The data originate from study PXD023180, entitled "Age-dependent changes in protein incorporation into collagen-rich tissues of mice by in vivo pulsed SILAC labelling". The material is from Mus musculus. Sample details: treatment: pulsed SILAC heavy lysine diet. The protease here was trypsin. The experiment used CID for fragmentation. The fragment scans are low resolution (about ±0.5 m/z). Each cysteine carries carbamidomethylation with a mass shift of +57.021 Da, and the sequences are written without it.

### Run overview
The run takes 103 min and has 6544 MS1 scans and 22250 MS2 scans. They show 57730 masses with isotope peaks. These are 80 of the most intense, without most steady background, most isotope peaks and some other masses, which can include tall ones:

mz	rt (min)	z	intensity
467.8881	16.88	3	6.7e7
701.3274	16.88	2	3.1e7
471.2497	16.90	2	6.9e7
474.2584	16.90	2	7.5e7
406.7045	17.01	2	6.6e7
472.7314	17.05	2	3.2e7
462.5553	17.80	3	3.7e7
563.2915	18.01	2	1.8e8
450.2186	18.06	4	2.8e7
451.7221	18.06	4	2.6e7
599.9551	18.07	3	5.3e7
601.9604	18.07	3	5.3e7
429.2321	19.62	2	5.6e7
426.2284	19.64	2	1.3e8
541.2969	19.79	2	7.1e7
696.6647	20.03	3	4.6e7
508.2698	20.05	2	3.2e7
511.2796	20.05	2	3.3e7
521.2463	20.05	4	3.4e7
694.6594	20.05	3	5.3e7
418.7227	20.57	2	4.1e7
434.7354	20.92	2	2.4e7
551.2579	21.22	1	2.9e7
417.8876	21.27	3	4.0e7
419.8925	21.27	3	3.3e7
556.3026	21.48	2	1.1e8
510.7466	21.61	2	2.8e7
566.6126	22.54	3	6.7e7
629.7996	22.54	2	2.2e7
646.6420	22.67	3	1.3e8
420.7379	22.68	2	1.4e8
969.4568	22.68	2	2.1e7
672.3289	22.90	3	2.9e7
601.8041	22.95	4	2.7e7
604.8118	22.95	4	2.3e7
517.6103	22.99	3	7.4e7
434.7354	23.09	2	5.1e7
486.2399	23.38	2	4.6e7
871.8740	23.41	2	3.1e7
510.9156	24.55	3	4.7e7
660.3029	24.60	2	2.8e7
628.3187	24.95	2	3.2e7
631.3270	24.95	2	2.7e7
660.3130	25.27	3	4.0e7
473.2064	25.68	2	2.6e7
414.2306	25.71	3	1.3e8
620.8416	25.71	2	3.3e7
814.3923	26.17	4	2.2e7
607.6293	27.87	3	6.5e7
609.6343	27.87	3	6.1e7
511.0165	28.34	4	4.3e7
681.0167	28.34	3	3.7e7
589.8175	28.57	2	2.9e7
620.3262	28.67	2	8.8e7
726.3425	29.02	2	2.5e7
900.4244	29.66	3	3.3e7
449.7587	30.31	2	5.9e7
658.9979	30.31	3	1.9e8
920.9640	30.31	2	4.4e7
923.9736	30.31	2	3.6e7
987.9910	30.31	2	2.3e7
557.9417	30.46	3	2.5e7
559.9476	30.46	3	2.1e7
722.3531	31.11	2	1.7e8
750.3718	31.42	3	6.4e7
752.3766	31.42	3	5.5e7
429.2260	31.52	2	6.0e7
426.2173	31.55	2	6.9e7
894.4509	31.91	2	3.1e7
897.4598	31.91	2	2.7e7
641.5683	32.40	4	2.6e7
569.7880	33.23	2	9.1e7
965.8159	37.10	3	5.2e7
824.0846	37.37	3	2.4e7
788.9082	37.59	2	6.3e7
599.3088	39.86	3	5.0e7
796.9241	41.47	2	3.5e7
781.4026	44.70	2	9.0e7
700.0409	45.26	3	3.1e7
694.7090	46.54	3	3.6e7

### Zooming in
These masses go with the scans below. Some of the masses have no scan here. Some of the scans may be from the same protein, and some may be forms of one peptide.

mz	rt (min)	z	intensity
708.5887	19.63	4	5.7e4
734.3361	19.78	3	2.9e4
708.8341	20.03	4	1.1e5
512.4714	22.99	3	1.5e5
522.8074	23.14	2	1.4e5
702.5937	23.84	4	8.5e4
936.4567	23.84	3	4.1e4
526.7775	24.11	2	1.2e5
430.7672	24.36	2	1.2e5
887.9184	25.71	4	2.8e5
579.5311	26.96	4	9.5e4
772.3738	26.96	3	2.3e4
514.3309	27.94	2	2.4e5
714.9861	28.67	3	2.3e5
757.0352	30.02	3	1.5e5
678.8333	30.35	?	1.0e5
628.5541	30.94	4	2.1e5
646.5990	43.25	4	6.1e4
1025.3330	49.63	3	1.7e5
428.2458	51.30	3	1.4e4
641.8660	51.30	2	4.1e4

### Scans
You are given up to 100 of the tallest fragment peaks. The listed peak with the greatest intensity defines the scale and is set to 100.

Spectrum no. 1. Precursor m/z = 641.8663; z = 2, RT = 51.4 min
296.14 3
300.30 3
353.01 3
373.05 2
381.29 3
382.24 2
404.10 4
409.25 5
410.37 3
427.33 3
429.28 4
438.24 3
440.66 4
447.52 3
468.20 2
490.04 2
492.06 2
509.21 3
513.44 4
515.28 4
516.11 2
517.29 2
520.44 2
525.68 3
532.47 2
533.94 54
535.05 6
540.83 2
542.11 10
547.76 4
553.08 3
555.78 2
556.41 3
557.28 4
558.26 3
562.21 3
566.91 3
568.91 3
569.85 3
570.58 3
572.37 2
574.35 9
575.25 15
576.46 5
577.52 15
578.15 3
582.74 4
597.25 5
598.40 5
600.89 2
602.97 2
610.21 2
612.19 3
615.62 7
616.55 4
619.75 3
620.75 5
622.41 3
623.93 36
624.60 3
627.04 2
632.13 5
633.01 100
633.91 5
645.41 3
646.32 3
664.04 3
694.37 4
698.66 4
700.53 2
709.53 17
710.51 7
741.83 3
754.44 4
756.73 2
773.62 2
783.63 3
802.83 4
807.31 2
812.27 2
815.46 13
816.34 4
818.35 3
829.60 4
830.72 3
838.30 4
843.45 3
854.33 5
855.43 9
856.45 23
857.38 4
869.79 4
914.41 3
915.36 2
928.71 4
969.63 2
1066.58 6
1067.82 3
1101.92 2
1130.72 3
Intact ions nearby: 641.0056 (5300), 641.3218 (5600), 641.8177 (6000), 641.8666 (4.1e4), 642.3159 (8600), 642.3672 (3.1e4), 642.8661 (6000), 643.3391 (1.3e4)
Interpretation: ESPIFK[Label:13C(6)]QFFK[Label:13C(6)]
Probability: 0.99
Fragment assignments: b(3)-H2O 296.14; b(4)-H2O 409.25; y(8)++ 533.94; b(5) 574.35; y(4) 575.25; y(9)++ 577.52; p-H2O++ 633.01; y(5) 709.53; y(5) M+1 710.51; b(7)-H2O 818.35; y(6) 856.45; y(6) M+1 857.38; y(7) 969.63; y(8) 1066.58

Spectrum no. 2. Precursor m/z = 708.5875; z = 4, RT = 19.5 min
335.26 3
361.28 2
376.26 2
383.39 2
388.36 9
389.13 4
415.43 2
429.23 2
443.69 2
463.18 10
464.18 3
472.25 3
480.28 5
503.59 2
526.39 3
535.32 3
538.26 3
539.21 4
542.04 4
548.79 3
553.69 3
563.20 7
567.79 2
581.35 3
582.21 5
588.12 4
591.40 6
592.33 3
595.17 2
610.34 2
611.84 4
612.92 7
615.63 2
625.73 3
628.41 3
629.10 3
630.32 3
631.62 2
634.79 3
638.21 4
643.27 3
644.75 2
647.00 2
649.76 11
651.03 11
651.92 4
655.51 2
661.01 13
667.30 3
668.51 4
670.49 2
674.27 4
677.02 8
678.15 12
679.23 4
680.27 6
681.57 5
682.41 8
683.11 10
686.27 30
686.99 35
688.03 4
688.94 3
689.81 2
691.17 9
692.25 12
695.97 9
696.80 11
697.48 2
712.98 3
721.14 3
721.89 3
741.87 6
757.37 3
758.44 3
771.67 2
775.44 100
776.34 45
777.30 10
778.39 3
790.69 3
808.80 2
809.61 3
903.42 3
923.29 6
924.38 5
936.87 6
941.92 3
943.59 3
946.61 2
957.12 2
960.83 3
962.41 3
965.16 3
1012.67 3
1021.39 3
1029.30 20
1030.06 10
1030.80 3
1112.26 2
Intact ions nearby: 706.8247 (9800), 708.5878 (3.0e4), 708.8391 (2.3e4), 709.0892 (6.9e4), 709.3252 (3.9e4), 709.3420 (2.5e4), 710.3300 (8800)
Interpretation: GRPQGPSQDSSRHPQAGQGQPSQSGSGR
Probability: 0.99
Fragment assignments: y(8)++ 388.36; y(5) 463.18; y(5) M+1 464.18; y(7) 678.15; y(7) M+1 679.23; b(7) 680.27; b(20)+++ 686.27; b(13)++ 695.97; y(8) 775.44; y(8) M+1 776.34; y(9) 903.42; b(9) 923.29; b(20)++ 1029.30

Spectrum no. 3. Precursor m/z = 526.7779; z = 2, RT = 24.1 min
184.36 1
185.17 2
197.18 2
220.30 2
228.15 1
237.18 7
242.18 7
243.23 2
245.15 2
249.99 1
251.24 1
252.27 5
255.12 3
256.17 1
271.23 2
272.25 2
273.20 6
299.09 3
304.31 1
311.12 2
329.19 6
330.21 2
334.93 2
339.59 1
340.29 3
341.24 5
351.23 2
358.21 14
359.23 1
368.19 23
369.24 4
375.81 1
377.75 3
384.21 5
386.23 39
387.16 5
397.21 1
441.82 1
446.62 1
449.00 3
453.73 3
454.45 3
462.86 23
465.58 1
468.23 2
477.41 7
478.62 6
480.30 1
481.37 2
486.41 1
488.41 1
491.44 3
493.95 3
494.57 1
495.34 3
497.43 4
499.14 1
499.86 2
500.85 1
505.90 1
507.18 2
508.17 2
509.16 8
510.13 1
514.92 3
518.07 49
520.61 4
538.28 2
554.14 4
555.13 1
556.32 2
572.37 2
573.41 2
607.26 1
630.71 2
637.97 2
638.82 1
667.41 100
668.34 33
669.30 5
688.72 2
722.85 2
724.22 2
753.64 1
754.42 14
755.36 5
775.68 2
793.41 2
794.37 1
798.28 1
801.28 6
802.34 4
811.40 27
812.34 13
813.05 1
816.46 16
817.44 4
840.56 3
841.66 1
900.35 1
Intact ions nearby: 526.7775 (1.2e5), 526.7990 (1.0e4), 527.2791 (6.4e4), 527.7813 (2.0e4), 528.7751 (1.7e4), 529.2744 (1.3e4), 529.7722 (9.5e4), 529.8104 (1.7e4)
Interpretation: VHFTSNDVK[Label:13C(6)]
Probability: 0.99
Fragment assignments: b(2) 237.18; y(2) 252.27; b(3) 384.21; y(4) 481.37; p-H2O++ 518.07; b(5) 572.37; b(7) 801.28; b(7) M+1 802.34; y(7) 816.46; y(7) M+1 817.44

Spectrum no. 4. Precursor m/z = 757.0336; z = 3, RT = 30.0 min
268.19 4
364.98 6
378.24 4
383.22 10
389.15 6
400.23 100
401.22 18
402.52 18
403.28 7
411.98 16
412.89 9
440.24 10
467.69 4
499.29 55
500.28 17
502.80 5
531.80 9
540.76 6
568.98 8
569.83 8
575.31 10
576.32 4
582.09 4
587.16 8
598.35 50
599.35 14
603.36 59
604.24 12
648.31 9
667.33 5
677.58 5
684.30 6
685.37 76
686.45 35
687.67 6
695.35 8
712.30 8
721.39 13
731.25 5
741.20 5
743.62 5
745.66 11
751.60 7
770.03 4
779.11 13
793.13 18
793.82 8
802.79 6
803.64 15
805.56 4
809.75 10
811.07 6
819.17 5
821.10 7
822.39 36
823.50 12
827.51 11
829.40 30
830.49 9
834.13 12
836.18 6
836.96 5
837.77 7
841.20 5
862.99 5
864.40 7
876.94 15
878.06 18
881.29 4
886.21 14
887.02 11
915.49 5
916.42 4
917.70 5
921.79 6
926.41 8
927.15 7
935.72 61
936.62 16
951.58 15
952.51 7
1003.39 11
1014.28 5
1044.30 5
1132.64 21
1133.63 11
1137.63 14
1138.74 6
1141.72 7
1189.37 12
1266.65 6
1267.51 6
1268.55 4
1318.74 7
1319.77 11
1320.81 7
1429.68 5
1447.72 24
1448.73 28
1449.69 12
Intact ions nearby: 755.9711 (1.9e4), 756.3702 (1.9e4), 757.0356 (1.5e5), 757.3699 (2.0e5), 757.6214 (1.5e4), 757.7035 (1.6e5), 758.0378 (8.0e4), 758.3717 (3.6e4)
Interpretation: RSPVYPESSEGEEHSVVPQR
Probability: 0.99
Fragment assignments: y(3)-NH3 383.22; y(3) 400.23; y(3) M+1 401.22; y(7)++ 411.98; b(4) 440.24; y(4) 499.29; y(4) M+1 500.28; y(9)++ 540.76; a(5) 575.31; y(5) 598.35; y(5) M+1 599.35; b(5) 603.36; b(5) M+1 604.24; y(6)-H2O 667.33; y(6) 685.37; y(6) M+1 686.45; b(14)++ 793.13; y(7) 822.39; y(7) M+1 823.50; b(15)-H2O++ 827.51; b(7) 829.40; b(7) M+1 830.49; y(15)++ 834.13; b(16)-H2O++ 876.94; b(16)++ 886.21; y(16)++ 915.49; b(17)-H2O++ 926.41; b(17)++ 935.72; y(8) 951.58; y(8) M+1 952.51; b(9) 1003.39; b(10) 1132.64; b(10) M+1 1133.63; y(10) 1137.63; y(10) M+1 1138.74; y(11) 1266.65; b(13) 1447.72

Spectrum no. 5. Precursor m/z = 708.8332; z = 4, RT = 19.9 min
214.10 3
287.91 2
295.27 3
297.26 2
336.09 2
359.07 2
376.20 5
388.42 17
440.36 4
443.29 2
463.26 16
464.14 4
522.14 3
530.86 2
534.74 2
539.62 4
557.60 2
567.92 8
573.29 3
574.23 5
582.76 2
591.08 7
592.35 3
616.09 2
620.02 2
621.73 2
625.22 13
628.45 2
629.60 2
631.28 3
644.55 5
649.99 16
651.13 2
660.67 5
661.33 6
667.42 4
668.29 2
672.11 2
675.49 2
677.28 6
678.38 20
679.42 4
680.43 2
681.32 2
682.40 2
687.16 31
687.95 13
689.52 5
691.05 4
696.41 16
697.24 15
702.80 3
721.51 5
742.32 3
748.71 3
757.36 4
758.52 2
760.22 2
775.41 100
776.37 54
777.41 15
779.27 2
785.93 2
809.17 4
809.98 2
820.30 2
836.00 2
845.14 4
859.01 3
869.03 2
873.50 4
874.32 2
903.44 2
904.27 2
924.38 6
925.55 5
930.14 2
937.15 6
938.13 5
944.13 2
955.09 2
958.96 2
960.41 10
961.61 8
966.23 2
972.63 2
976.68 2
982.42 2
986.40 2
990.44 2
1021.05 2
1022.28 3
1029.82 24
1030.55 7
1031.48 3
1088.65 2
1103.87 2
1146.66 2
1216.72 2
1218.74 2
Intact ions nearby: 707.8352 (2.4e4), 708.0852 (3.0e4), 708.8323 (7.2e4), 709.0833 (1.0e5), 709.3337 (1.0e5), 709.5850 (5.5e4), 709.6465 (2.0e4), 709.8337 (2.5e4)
Interpretation: GRPEGPSQDSSRHPQAGQGQPSQSGSGR
Probability: 0.99
Fragment assignments: y(4) 376.20; y(8)++ 388.42; b(4) 440.36; y(5) 463.26; y(5) M+1 464.14; y(6)-NH3 574.23; b(18)+++ 625.22; y(7)-NH3 661.33; y(7) 678.38; y(7) M+1 679.42; b(7) 681.32; b(13)++ 696.41; y(15)++ 721.51; y(8)-H2O 757.36; y(8)-H2O M+1 758.52; y(8) 775.41; y(8) M+1 776.37; b(9) 924.38; y(10) 960.41; y(10) M+1 961.61; b(20)++ 1029.82

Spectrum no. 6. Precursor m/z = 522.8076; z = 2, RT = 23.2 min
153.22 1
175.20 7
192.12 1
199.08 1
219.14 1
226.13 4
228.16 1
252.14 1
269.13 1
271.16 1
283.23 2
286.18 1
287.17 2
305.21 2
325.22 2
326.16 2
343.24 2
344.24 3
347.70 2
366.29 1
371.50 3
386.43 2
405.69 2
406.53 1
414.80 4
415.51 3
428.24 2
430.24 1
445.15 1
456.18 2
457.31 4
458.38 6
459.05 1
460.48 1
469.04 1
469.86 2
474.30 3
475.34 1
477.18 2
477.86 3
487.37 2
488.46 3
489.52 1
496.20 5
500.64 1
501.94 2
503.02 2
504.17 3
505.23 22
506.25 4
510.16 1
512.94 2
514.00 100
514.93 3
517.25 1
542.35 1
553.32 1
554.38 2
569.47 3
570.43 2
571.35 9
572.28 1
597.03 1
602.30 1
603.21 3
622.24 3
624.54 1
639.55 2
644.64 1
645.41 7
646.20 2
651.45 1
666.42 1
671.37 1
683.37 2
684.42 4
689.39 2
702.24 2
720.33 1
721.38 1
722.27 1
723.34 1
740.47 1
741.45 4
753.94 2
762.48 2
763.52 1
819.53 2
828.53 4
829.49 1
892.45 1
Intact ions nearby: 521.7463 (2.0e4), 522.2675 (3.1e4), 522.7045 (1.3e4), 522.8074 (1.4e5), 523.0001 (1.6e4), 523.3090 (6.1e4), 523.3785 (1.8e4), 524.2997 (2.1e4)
Interpretation: ESSGLNLGK[Label:13C(6)]K[Label:13C(6)]
Probability: 0.99
Fragment assignments: y(2) 287.17; y(3) 344.24; y(8)++ 414.80; b(5)-H2O 456.18; y(4) 457.31; y(9)++ 458.38; b(5) 474.30; p-H2O++ 514.00; y(5) 571.35; y(5) M+1 572.28; y(6) 684.42; y(7) 741.45; y(8) 828.53; y(8) M+1 829.49

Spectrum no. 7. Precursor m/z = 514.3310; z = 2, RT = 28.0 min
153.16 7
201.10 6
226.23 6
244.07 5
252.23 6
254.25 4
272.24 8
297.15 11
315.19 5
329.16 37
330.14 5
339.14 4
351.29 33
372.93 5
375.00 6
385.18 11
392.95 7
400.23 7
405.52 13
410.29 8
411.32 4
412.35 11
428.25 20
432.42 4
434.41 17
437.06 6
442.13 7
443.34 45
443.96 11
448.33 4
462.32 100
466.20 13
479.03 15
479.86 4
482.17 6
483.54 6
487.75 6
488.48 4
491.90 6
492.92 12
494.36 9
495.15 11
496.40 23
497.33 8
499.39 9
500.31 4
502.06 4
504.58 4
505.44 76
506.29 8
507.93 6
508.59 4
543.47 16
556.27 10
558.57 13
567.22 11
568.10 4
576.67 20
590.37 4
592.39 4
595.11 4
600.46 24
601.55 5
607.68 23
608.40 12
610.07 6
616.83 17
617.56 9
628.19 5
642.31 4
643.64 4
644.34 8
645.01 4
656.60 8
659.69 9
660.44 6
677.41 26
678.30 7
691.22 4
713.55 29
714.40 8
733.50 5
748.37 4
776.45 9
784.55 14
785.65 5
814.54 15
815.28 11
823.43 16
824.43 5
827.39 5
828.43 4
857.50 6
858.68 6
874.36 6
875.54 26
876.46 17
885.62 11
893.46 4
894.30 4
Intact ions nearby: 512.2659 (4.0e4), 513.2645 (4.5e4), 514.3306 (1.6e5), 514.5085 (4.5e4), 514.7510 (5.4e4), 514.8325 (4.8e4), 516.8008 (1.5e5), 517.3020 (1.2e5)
Interpretation: AATALK[Label:13C(6)]DVVK[Label:13C(6)]
Probability: 0.99
Fragment assignments: y(1) 153.16; b(3)-H2O 226.23; b(3) 244.07; y(2) 252.23; b(4)-H2O 297.15; b(4) 315.19; y(3) 351.29; b(5)-H2O 410.29; b(5) 428.25; y(8)++ 443.34; y(4)-H2O 448.33; y(4) 466.20; y(9)++ 479.03; p-H2O++ 505.44; y(5) 600.46; y(5) M+1 601.55; b(7)-NH3 660.44; b(7) 677.41; b(7) M+1 678.30; y(6) 713.55; y(6) M+1 714.40; b(8) 776.45; y(7) 784.55; y(7) M+1 785.65; b(9)-H2O 857.50; b(9) 875.54; b(9) M+1 876.46; y(8) 885.62

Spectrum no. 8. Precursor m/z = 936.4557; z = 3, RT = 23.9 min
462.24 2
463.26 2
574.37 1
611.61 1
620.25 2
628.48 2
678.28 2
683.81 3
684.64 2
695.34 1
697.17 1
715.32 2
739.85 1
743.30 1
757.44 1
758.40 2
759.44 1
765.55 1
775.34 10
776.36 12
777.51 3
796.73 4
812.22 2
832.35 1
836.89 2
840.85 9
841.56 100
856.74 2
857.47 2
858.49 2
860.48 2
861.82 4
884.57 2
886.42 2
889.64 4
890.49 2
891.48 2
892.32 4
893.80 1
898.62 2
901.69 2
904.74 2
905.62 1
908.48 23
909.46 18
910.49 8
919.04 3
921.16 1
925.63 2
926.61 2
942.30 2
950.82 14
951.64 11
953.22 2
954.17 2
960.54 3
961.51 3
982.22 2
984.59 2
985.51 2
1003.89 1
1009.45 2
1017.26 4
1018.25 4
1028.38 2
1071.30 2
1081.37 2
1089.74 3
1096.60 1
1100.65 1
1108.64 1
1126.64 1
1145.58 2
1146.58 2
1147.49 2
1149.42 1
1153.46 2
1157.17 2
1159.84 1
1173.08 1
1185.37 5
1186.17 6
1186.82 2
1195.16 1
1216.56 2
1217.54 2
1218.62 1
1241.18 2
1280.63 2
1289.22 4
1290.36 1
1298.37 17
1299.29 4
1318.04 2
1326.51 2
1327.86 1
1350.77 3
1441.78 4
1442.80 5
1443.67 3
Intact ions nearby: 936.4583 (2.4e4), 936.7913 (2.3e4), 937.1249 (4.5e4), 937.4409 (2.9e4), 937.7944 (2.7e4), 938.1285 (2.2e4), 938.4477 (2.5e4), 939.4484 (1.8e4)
Interpretation: GRPQGPSLDSSRQPQAGQGQPSQSGSGR
Probability: 0.90
Fragment assignments: y(5) 463.26; y(8)-NH3 758.40; y(8) 775.34; b(8)-NH3 or y(16)-H2O++ 776.36; b(15)++ 796.73; b(17)++ 860.48; b(9)-NH3 891.48; b(9) 908.48; y(19)++ 950.82; y(10) 960.54; b(20)++ 1017.26; y(12) 1145.58; y(24)++ 1185.37; y(15) 1441.78

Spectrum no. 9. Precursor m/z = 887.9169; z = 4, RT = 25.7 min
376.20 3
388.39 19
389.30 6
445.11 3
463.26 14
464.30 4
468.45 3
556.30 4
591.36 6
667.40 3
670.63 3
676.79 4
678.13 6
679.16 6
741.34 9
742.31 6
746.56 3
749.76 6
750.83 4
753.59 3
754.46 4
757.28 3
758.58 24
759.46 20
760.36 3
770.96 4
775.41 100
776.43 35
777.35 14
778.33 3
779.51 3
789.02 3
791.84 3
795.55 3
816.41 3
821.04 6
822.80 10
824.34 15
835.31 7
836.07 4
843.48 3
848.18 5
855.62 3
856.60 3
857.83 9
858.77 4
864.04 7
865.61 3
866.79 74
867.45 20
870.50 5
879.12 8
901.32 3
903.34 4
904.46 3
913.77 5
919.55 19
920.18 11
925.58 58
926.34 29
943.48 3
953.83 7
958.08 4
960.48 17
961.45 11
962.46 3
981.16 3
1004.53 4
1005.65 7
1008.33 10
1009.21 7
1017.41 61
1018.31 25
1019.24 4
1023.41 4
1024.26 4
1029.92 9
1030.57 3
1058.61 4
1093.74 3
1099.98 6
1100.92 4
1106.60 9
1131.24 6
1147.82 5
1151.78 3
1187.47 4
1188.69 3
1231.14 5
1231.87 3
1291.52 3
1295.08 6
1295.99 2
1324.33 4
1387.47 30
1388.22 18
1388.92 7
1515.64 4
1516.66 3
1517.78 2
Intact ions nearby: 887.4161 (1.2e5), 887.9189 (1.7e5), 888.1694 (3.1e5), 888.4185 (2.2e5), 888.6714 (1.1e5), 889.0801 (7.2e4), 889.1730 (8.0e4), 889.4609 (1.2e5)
Interpretation: GSVHGQLVR[Deamidated]PQGPSQDSSSQPQDSQGQPSQSGSGR
Probability: 0.20
Other candidates: GSVHGQLVRPQGPSQDSSSQ[Deamidated]PQDSQGQPSQSGSGR (0.20); GSVHGQLVRPQGPSQ[Deamidated]DSSSQPQDSQGQPSQSGSGR (0.15); GSVHGQLVRPQ[Deamidated]GPSQDSSSQPQDSQGQPSQSGSGR (0.15)
The peaks do not settle the modification site.
Fragment assignments for the leading candidate: y(4) 376.20; y(8)++ 388.39; y(5) 463.26; y(5) M+1 464.30; y(6) 591.36; y(15)++ 758.58; y(8) 775.41; y(8) M+1 776.43; b(16)++ or y(16)++ 822.80; b(17)++ 866.79; y(9) 903.34; b(27)+++ 925.58; y(10) 960.48; y(10) M+1 961.45; b(20)++ 1017.41; b(30)+++ 1029.92; b(33)+++ 1106.60; b(24)++ 1231.14; b(27)++ 1387.47; y(15) 1515.64; y(15) M+1 1516.66

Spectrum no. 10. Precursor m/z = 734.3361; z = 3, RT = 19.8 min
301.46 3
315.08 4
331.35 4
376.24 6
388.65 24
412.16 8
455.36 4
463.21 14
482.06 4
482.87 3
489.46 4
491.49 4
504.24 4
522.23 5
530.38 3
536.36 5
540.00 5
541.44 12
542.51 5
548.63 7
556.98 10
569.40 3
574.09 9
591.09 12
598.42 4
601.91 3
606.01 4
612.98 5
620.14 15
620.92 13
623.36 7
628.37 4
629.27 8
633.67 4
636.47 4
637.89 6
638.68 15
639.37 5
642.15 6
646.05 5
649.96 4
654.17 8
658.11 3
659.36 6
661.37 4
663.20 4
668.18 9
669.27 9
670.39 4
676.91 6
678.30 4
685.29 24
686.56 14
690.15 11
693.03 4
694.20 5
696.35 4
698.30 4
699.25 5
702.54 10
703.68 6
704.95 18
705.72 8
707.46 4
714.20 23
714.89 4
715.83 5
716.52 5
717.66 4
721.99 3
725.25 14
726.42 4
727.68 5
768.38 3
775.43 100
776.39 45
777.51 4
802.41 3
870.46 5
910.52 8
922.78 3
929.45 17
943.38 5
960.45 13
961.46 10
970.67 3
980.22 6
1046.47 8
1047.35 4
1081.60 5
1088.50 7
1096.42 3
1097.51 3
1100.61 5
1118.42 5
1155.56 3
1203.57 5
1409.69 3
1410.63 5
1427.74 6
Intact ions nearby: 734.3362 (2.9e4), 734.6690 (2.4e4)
Interpretation: QDSSRQPQADQGQPSQSGSGR
Probability: 0.99
Fragment assignments: y(4) 376.24; y(8)++ 388.65; y(5) 463.21; y(6) 591.09; y(13)++ 637.89; y(7) 678.30; b(6)-NH3 685.29; b(13)-H2O++ 704.95; b(13)++ 714.20; y(8) 775.43; y(8) M+1 776.39; y(10) 960.45; y(10) M+1 961.46; y(11) 1088.50; y(12) 1203.57

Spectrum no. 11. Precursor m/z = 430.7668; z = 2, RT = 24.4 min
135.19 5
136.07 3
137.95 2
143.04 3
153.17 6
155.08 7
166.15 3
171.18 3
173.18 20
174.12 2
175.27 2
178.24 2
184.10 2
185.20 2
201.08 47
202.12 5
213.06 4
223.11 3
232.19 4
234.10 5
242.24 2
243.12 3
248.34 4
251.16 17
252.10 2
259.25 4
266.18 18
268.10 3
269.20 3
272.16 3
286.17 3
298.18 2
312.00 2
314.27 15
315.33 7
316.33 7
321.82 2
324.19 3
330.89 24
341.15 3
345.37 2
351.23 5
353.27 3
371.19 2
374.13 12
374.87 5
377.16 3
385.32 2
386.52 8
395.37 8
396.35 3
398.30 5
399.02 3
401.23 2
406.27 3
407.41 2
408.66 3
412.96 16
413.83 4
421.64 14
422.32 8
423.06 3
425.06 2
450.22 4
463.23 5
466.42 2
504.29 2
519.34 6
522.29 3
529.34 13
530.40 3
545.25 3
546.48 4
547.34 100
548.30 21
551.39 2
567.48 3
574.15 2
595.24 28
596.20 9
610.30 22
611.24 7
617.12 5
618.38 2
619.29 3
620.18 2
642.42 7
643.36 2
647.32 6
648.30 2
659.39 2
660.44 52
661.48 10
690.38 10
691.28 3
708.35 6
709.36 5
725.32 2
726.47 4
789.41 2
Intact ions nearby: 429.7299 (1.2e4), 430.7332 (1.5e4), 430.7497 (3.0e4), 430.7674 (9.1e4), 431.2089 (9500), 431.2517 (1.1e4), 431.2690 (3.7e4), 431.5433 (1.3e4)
Interpretation: AELPK[Label:13C(6)]YK[Label:13C(6)]
Probability: 0.99
Fragment assignments: y(1) 153.17; a(2) 173.18; b(2) 201.08; a(3) 286.17; y(2)-H2O 298.18; b(3) 314.27; y(5)++ 330.89; p-H2O++ 421.64; y(3) 450.22; y(4)-H2O 529.34; b(5) 545.25; y(4) 547.34; y(4) M+1 548.30; y(5) 660.44; y(5) M+1 661.48; b(6)-H2O 690.38; b(6) 708.35

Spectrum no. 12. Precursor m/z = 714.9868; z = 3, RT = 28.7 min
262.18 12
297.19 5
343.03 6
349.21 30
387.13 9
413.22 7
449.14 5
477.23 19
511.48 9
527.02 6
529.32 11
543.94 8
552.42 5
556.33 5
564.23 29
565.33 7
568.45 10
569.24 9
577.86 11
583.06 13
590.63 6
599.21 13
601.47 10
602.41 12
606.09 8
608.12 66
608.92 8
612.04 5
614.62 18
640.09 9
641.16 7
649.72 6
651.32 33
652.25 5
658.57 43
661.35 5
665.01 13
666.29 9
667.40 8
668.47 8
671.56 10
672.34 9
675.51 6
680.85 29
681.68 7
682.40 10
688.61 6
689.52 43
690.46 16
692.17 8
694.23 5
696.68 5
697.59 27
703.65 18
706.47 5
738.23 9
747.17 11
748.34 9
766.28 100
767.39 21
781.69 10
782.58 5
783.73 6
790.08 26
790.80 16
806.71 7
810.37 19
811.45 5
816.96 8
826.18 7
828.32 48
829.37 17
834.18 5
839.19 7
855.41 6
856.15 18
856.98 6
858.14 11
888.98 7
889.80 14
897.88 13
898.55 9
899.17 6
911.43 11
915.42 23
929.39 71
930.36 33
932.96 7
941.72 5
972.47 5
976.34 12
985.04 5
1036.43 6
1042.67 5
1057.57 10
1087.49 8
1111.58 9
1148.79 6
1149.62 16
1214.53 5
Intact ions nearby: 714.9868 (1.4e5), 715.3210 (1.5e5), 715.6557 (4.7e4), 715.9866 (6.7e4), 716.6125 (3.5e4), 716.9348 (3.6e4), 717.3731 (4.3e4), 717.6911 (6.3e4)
Interpretation: NHFQSTISGNQYDSSQSSR
Probability: 0.99
Fragment assignments: y(2) 262.18; y(3) 349.21; y(4) 477.23; y(9)++ 529.32; b(10)++ 543.94; y(5) 564.23; y(5) M+1 565.33; b(11)++ 608.12; y(11)++ 614.62; y(6) 651.32; y(6) M+1 652.25; y(12)++ 658.57; b(12)++ 689.52; y(7) 766.28; y(7) M+1 767.39; b(14)++ 790.80; b(7)-H2O 810.37; b(7) 828.32; b(7) M+1 829.37; b(16)++ 897.88; b(8) 915.42; y(8) 929.39; y(8) M+1 930.36; b(9) 972.47; b(18)++ 985.04; y(9) 1057.57; b(11) 1214.53

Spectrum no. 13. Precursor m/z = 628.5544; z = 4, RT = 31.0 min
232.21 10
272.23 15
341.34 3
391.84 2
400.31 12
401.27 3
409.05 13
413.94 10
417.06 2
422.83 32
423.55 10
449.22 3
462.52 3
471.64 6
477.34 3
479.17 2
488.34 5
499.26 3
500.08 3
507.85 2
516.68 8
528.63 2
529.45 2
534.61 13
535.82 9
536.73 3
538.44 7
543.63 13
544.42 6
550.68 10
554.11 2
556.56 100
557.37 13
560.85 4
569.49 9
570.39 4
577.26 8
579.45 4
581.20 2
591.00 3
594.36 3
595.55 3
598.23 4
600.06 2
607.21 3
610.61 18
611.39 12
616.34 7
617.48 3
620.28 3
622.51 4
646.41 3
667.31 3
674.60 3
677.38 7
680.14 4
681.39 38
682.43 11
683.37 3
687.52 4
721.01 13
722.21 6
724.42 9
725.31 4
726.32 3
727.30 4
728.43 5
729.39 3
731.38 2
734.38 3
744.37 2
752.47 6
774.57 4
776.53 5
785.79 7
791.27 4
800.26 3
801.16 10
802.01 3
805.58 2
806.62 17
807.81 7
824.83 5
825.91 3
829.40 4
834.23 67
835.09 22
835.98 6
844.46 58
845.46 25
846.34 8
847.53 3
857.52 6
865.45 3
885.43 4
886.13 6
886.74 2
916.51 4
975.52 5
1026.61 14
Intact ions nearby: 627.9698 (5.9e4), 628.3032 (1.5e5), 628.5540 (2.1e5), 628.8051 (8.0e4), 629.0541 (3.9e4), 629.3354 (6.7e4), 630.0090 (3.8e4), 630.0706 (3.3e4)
Interpretation: SPGRSPVYPESSEGEEHSVVPQR via the M+1 peak
Probability: 0.99
Fragment assignments: y(3) 400.31; y(3) M+1 401.27; b(8)++ 422.83; y(4) 499.26; y(15)+++ 556.56; y(10)++ 569.49; b(7) 681.39; b(7) M+1 682.43; y(13)++ 721.01; y(15)++ 834.23; b(8) 844.46; b(8) M+1 845.46

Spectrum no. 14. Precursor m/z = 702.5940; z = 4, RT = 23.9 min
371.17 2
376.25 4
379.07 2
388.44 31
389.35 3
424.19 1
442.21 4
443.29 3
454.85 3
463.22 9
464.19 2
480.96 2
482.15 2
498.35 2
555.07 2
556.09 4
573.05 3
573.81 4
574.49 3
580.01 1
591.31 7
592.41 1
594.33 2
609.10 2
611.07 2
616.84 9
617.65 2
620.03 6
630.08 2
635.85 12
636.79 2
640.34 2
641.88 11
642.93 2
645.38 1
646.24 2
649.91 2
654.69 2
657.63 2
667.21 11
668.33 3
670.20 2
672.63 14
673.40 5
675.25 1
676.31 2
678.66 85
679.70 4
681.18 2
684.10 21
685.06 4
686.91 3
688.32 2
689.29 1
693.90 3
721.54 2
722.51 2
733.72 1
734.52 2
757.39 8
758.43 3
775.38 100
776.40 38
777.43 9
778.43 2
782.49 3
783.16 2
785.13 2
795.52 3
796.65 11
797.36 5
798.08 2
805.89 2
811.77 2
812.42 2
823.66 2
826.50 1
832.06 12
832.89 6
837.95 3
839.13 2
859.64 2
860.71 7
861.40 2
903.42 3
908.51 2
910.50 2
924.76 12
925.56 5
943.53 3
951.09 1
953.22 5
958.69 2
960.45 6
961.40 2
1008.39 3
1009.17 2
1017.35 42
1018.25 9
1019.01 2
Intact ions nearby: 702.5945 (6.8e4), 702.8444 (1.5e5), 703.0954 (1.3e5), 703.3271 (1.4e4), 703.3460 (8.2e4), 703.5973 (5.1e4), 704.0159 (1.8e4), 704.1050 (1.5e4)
The same neutral mass as scan 8, in a different charge state and at about the same time. The peaks in common include scan 8's b(15)++, b(20)++, y(5), y(8) and y(10).
Interpretation: GRPQGPSLDSSRQPQAGQGQPSQSGSGR
Probability: 0.99
Fragment assignments: y(4) 376.25; y(8)++ 388.44; y(5) 463.22; y(5) M+1 464.19; y(6) 591.31; y(6) M+1 592.41; b(18)+++ 616.84; b(19)+++ 635.85; b(20)+++ 678.66; b(13)++ 684.10; y(8)-H2O 757.39; y(8) 775.38; y(8) M+1 776.40; b(15)++ 796.65; b(16)++ 832.06; y(9) 903.42; b(18)++ 924.76; y(10) 960.45; y(10) M+1 961.40; b(20)++ 1017.35

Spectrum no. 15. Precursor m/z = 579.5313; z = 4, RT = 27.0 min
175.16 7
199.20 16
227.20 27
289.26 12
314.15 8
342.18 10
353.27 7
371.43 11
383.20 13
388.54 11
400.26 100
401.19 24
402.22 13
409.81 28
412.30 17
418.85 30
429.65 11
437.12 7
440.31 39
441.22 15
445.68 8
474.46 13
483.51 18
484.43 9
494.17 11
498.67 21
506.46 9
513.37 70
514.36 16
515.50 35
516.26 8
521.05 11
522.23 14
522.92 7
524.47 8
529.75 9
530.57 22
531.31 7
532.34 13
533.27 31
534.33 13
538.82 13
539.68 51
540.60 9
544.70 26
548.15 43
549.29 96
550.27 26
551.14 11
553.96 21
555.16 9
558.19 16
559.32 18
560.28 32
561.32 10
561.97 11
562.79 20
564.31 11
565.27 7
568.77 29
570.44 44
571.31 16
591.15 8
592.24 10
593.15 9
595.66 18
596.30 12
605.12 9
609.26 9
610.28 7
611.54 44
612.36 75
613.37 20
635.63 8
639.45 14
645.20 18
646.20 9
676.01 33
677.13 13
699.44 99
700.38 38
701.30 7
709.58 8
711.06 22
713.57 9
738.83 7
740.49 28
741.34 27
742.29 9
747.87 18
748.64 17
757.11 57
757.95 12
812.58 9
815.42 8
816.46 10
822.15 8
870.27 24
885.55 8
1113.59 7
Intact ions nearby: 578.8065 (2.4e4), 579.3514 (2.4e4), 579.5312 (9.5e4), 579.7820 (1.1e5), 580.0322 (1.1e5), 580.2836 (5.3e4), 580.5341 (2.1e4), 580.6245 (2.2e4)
Interpretation: RSPVHPESSEDEEHSVIPQR
Probability: 0.99
Fragment assignments: y(1) 175.16; b(5)++ 289.26; y(3)-NH3 383.20; y(3) 400.26; y(3) M+1 401.19; a(4) 412.30; b(4) 440.31; b(4) M+1 441.22; y(4) 513.37; y(4) M+1 514.36; b(14)+++ 539.68; y(14)+++ or y(9)++ 548.15; b(10)++ 553.96; b(5)-H2O 559.32; b(5)-NH3 560.28; b(5)-NH3 M+1 561.32; b(11)++ 611.54; y(5) 612.36; y(5) M+1 613.37; b(12)++ 676.01; y(6) 699.44; y(6) M+1 700.38; y(12)++ 713.57; b(13)++ 740.49; y(13)++ 757.11

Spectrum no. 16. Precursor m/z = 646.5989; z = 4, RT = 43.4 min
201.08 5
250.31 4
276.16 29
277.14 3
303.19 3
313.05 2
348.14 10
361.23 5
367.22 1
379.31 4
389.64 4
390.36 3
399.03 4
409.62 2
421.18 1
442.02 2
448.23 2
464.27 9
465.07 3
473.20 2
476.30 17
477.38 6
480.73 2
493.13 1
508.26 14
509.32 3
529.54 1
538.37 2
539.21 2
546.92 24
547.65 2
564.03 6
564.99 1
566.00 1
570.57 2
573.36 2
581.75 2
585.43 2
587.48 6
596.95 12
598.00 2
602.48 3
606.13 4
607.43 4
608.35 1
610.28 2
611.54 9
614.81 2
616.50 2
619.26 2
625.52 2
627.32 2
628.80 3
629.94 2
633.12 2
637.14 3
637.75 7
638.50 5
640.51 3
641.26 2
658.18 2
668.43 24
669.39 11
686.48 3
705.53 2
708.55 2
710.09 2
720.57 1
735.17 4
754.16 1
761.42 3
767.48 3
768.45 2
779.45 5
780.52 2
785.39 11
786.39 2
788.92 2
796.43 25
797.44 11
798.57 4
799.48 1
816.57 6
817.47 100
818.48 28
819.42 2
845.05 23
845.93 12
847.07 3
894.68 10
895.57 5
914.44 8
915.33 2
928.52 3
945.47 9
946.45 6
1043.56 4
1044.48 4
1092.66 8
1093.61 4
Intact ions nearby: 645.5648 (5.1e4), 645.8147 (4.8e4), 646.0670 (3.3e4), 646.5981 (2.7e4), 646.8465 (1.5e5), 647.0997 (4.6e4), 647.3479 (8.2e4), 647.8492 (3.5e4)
Interpretation: VGAVNADK[Label:13C(6)]HQSLGGQYGVQGFPTIK[Label:13C(6)]
Probability: 0.98
Fragment assignments: y(4) 464.27; y(4) M+1 465.07; b(18)+++ 596.95; y(5) 611.54; b(7) 627.32; y(6) 668.43; y(6) M+1 669.39; b(8) 761.42; y(7) 796.43; y(7) M+1 797.44; b(16)++ 816.57; b(17)++ 845.05; b(18)++ 894.68

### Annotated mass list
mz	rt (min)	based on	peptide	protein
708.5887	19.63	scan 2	GRPQGPSQDSSRHPQAGQGQPSQSGSGR	Flg2
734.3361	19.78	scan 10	QDSSRQPQADQGQPSQSGSGR	Flg2
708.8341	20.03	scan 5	GRPEGPSQDSSRHPQAGQGQPSQSGSGR	Flg2
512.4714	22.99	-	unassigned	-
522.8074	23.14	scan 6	ESSGLNLGK[Label:13C(6)]K[Label:13C(6)]	Myoz1
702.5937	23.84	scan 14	GRPQGPSLDSSRQPQAGQGQPSQSGSGR	Flg2
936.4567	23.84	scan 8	GRPQGPSLDSSRQPQAGQGQPSQSGSGR	Flg2
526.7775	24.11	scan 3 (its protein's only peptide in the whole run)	VHFTSNDVK[Label:13C(6)]	Cxadr (rests on one peptide)
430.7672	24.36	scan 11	AELPK[Label:13C(6)]YK[Label:13C(6)]	Myoz1
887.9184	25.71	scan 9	GSVHGQLVR[Deamidated]PQGPSQDSSSQPQDSQGQPSQSGSGR (only a guess)	Flg2, if the peptide is right
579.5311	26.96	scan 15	RSPVHPESSEDEEHSVIPQR	Flg2
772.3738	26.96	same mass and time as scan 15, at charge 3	RSPVHPESSEDEEHSVIPQR	Flg2
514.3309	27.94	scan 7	AATALK[Label:13C(6)]DVVK[Label:13C(6)]	Pdia6
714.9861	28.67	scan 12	NHFQSTISGNQYDSSQSSR	Flg2
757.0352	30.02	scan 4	RSPVYPESSEGEEHSVVPQR	Flg2
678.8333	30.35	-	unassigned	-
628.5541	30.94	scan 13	SPGRSPVYPESSEGEEHSVVPQR via the M+1 peak	Flg2
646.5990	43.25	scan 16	VGAVNADK[Label:13C(6)]HQSLGGQYGVQGFPTIK[Label:13C(6)]	Pdia6
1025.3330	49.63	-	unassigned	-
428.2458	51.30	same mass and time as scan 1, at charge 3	ESPIFK[Label:13C(6)]QFFK[Label:13C(6)]	Capg
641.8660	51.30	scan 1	ESPIFK[Label:13C(6)]QFFK[Label:13C(6)]	Capg

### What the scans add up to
- Scans 2, 4, 5, 8, 10, 12, 13, 14 and 15: 8 peptides of Filaggrin family member 2 (Flg2, A0AAA9WWH7). These scans cover residues 3749-3768, 4591-4611, 4660-4687, 4925-4944, 5280-5307, 5936-5958, 5984-6011 and 6406-6424 of its 6708 residues. Scan 9 may belong here too.
- Scans 6 and 11: 2 peptides of Myozenin-1 (Myoz1, Q9JK37). These scans cover residues 28-37 and 210-216 of its 296 residues.
- Scans 7 and 16: 2 peptides of Protein disulfide-isomerase A6 (Pdia6, Q922R8). These scans cover residues 68-102 of its 440 residues.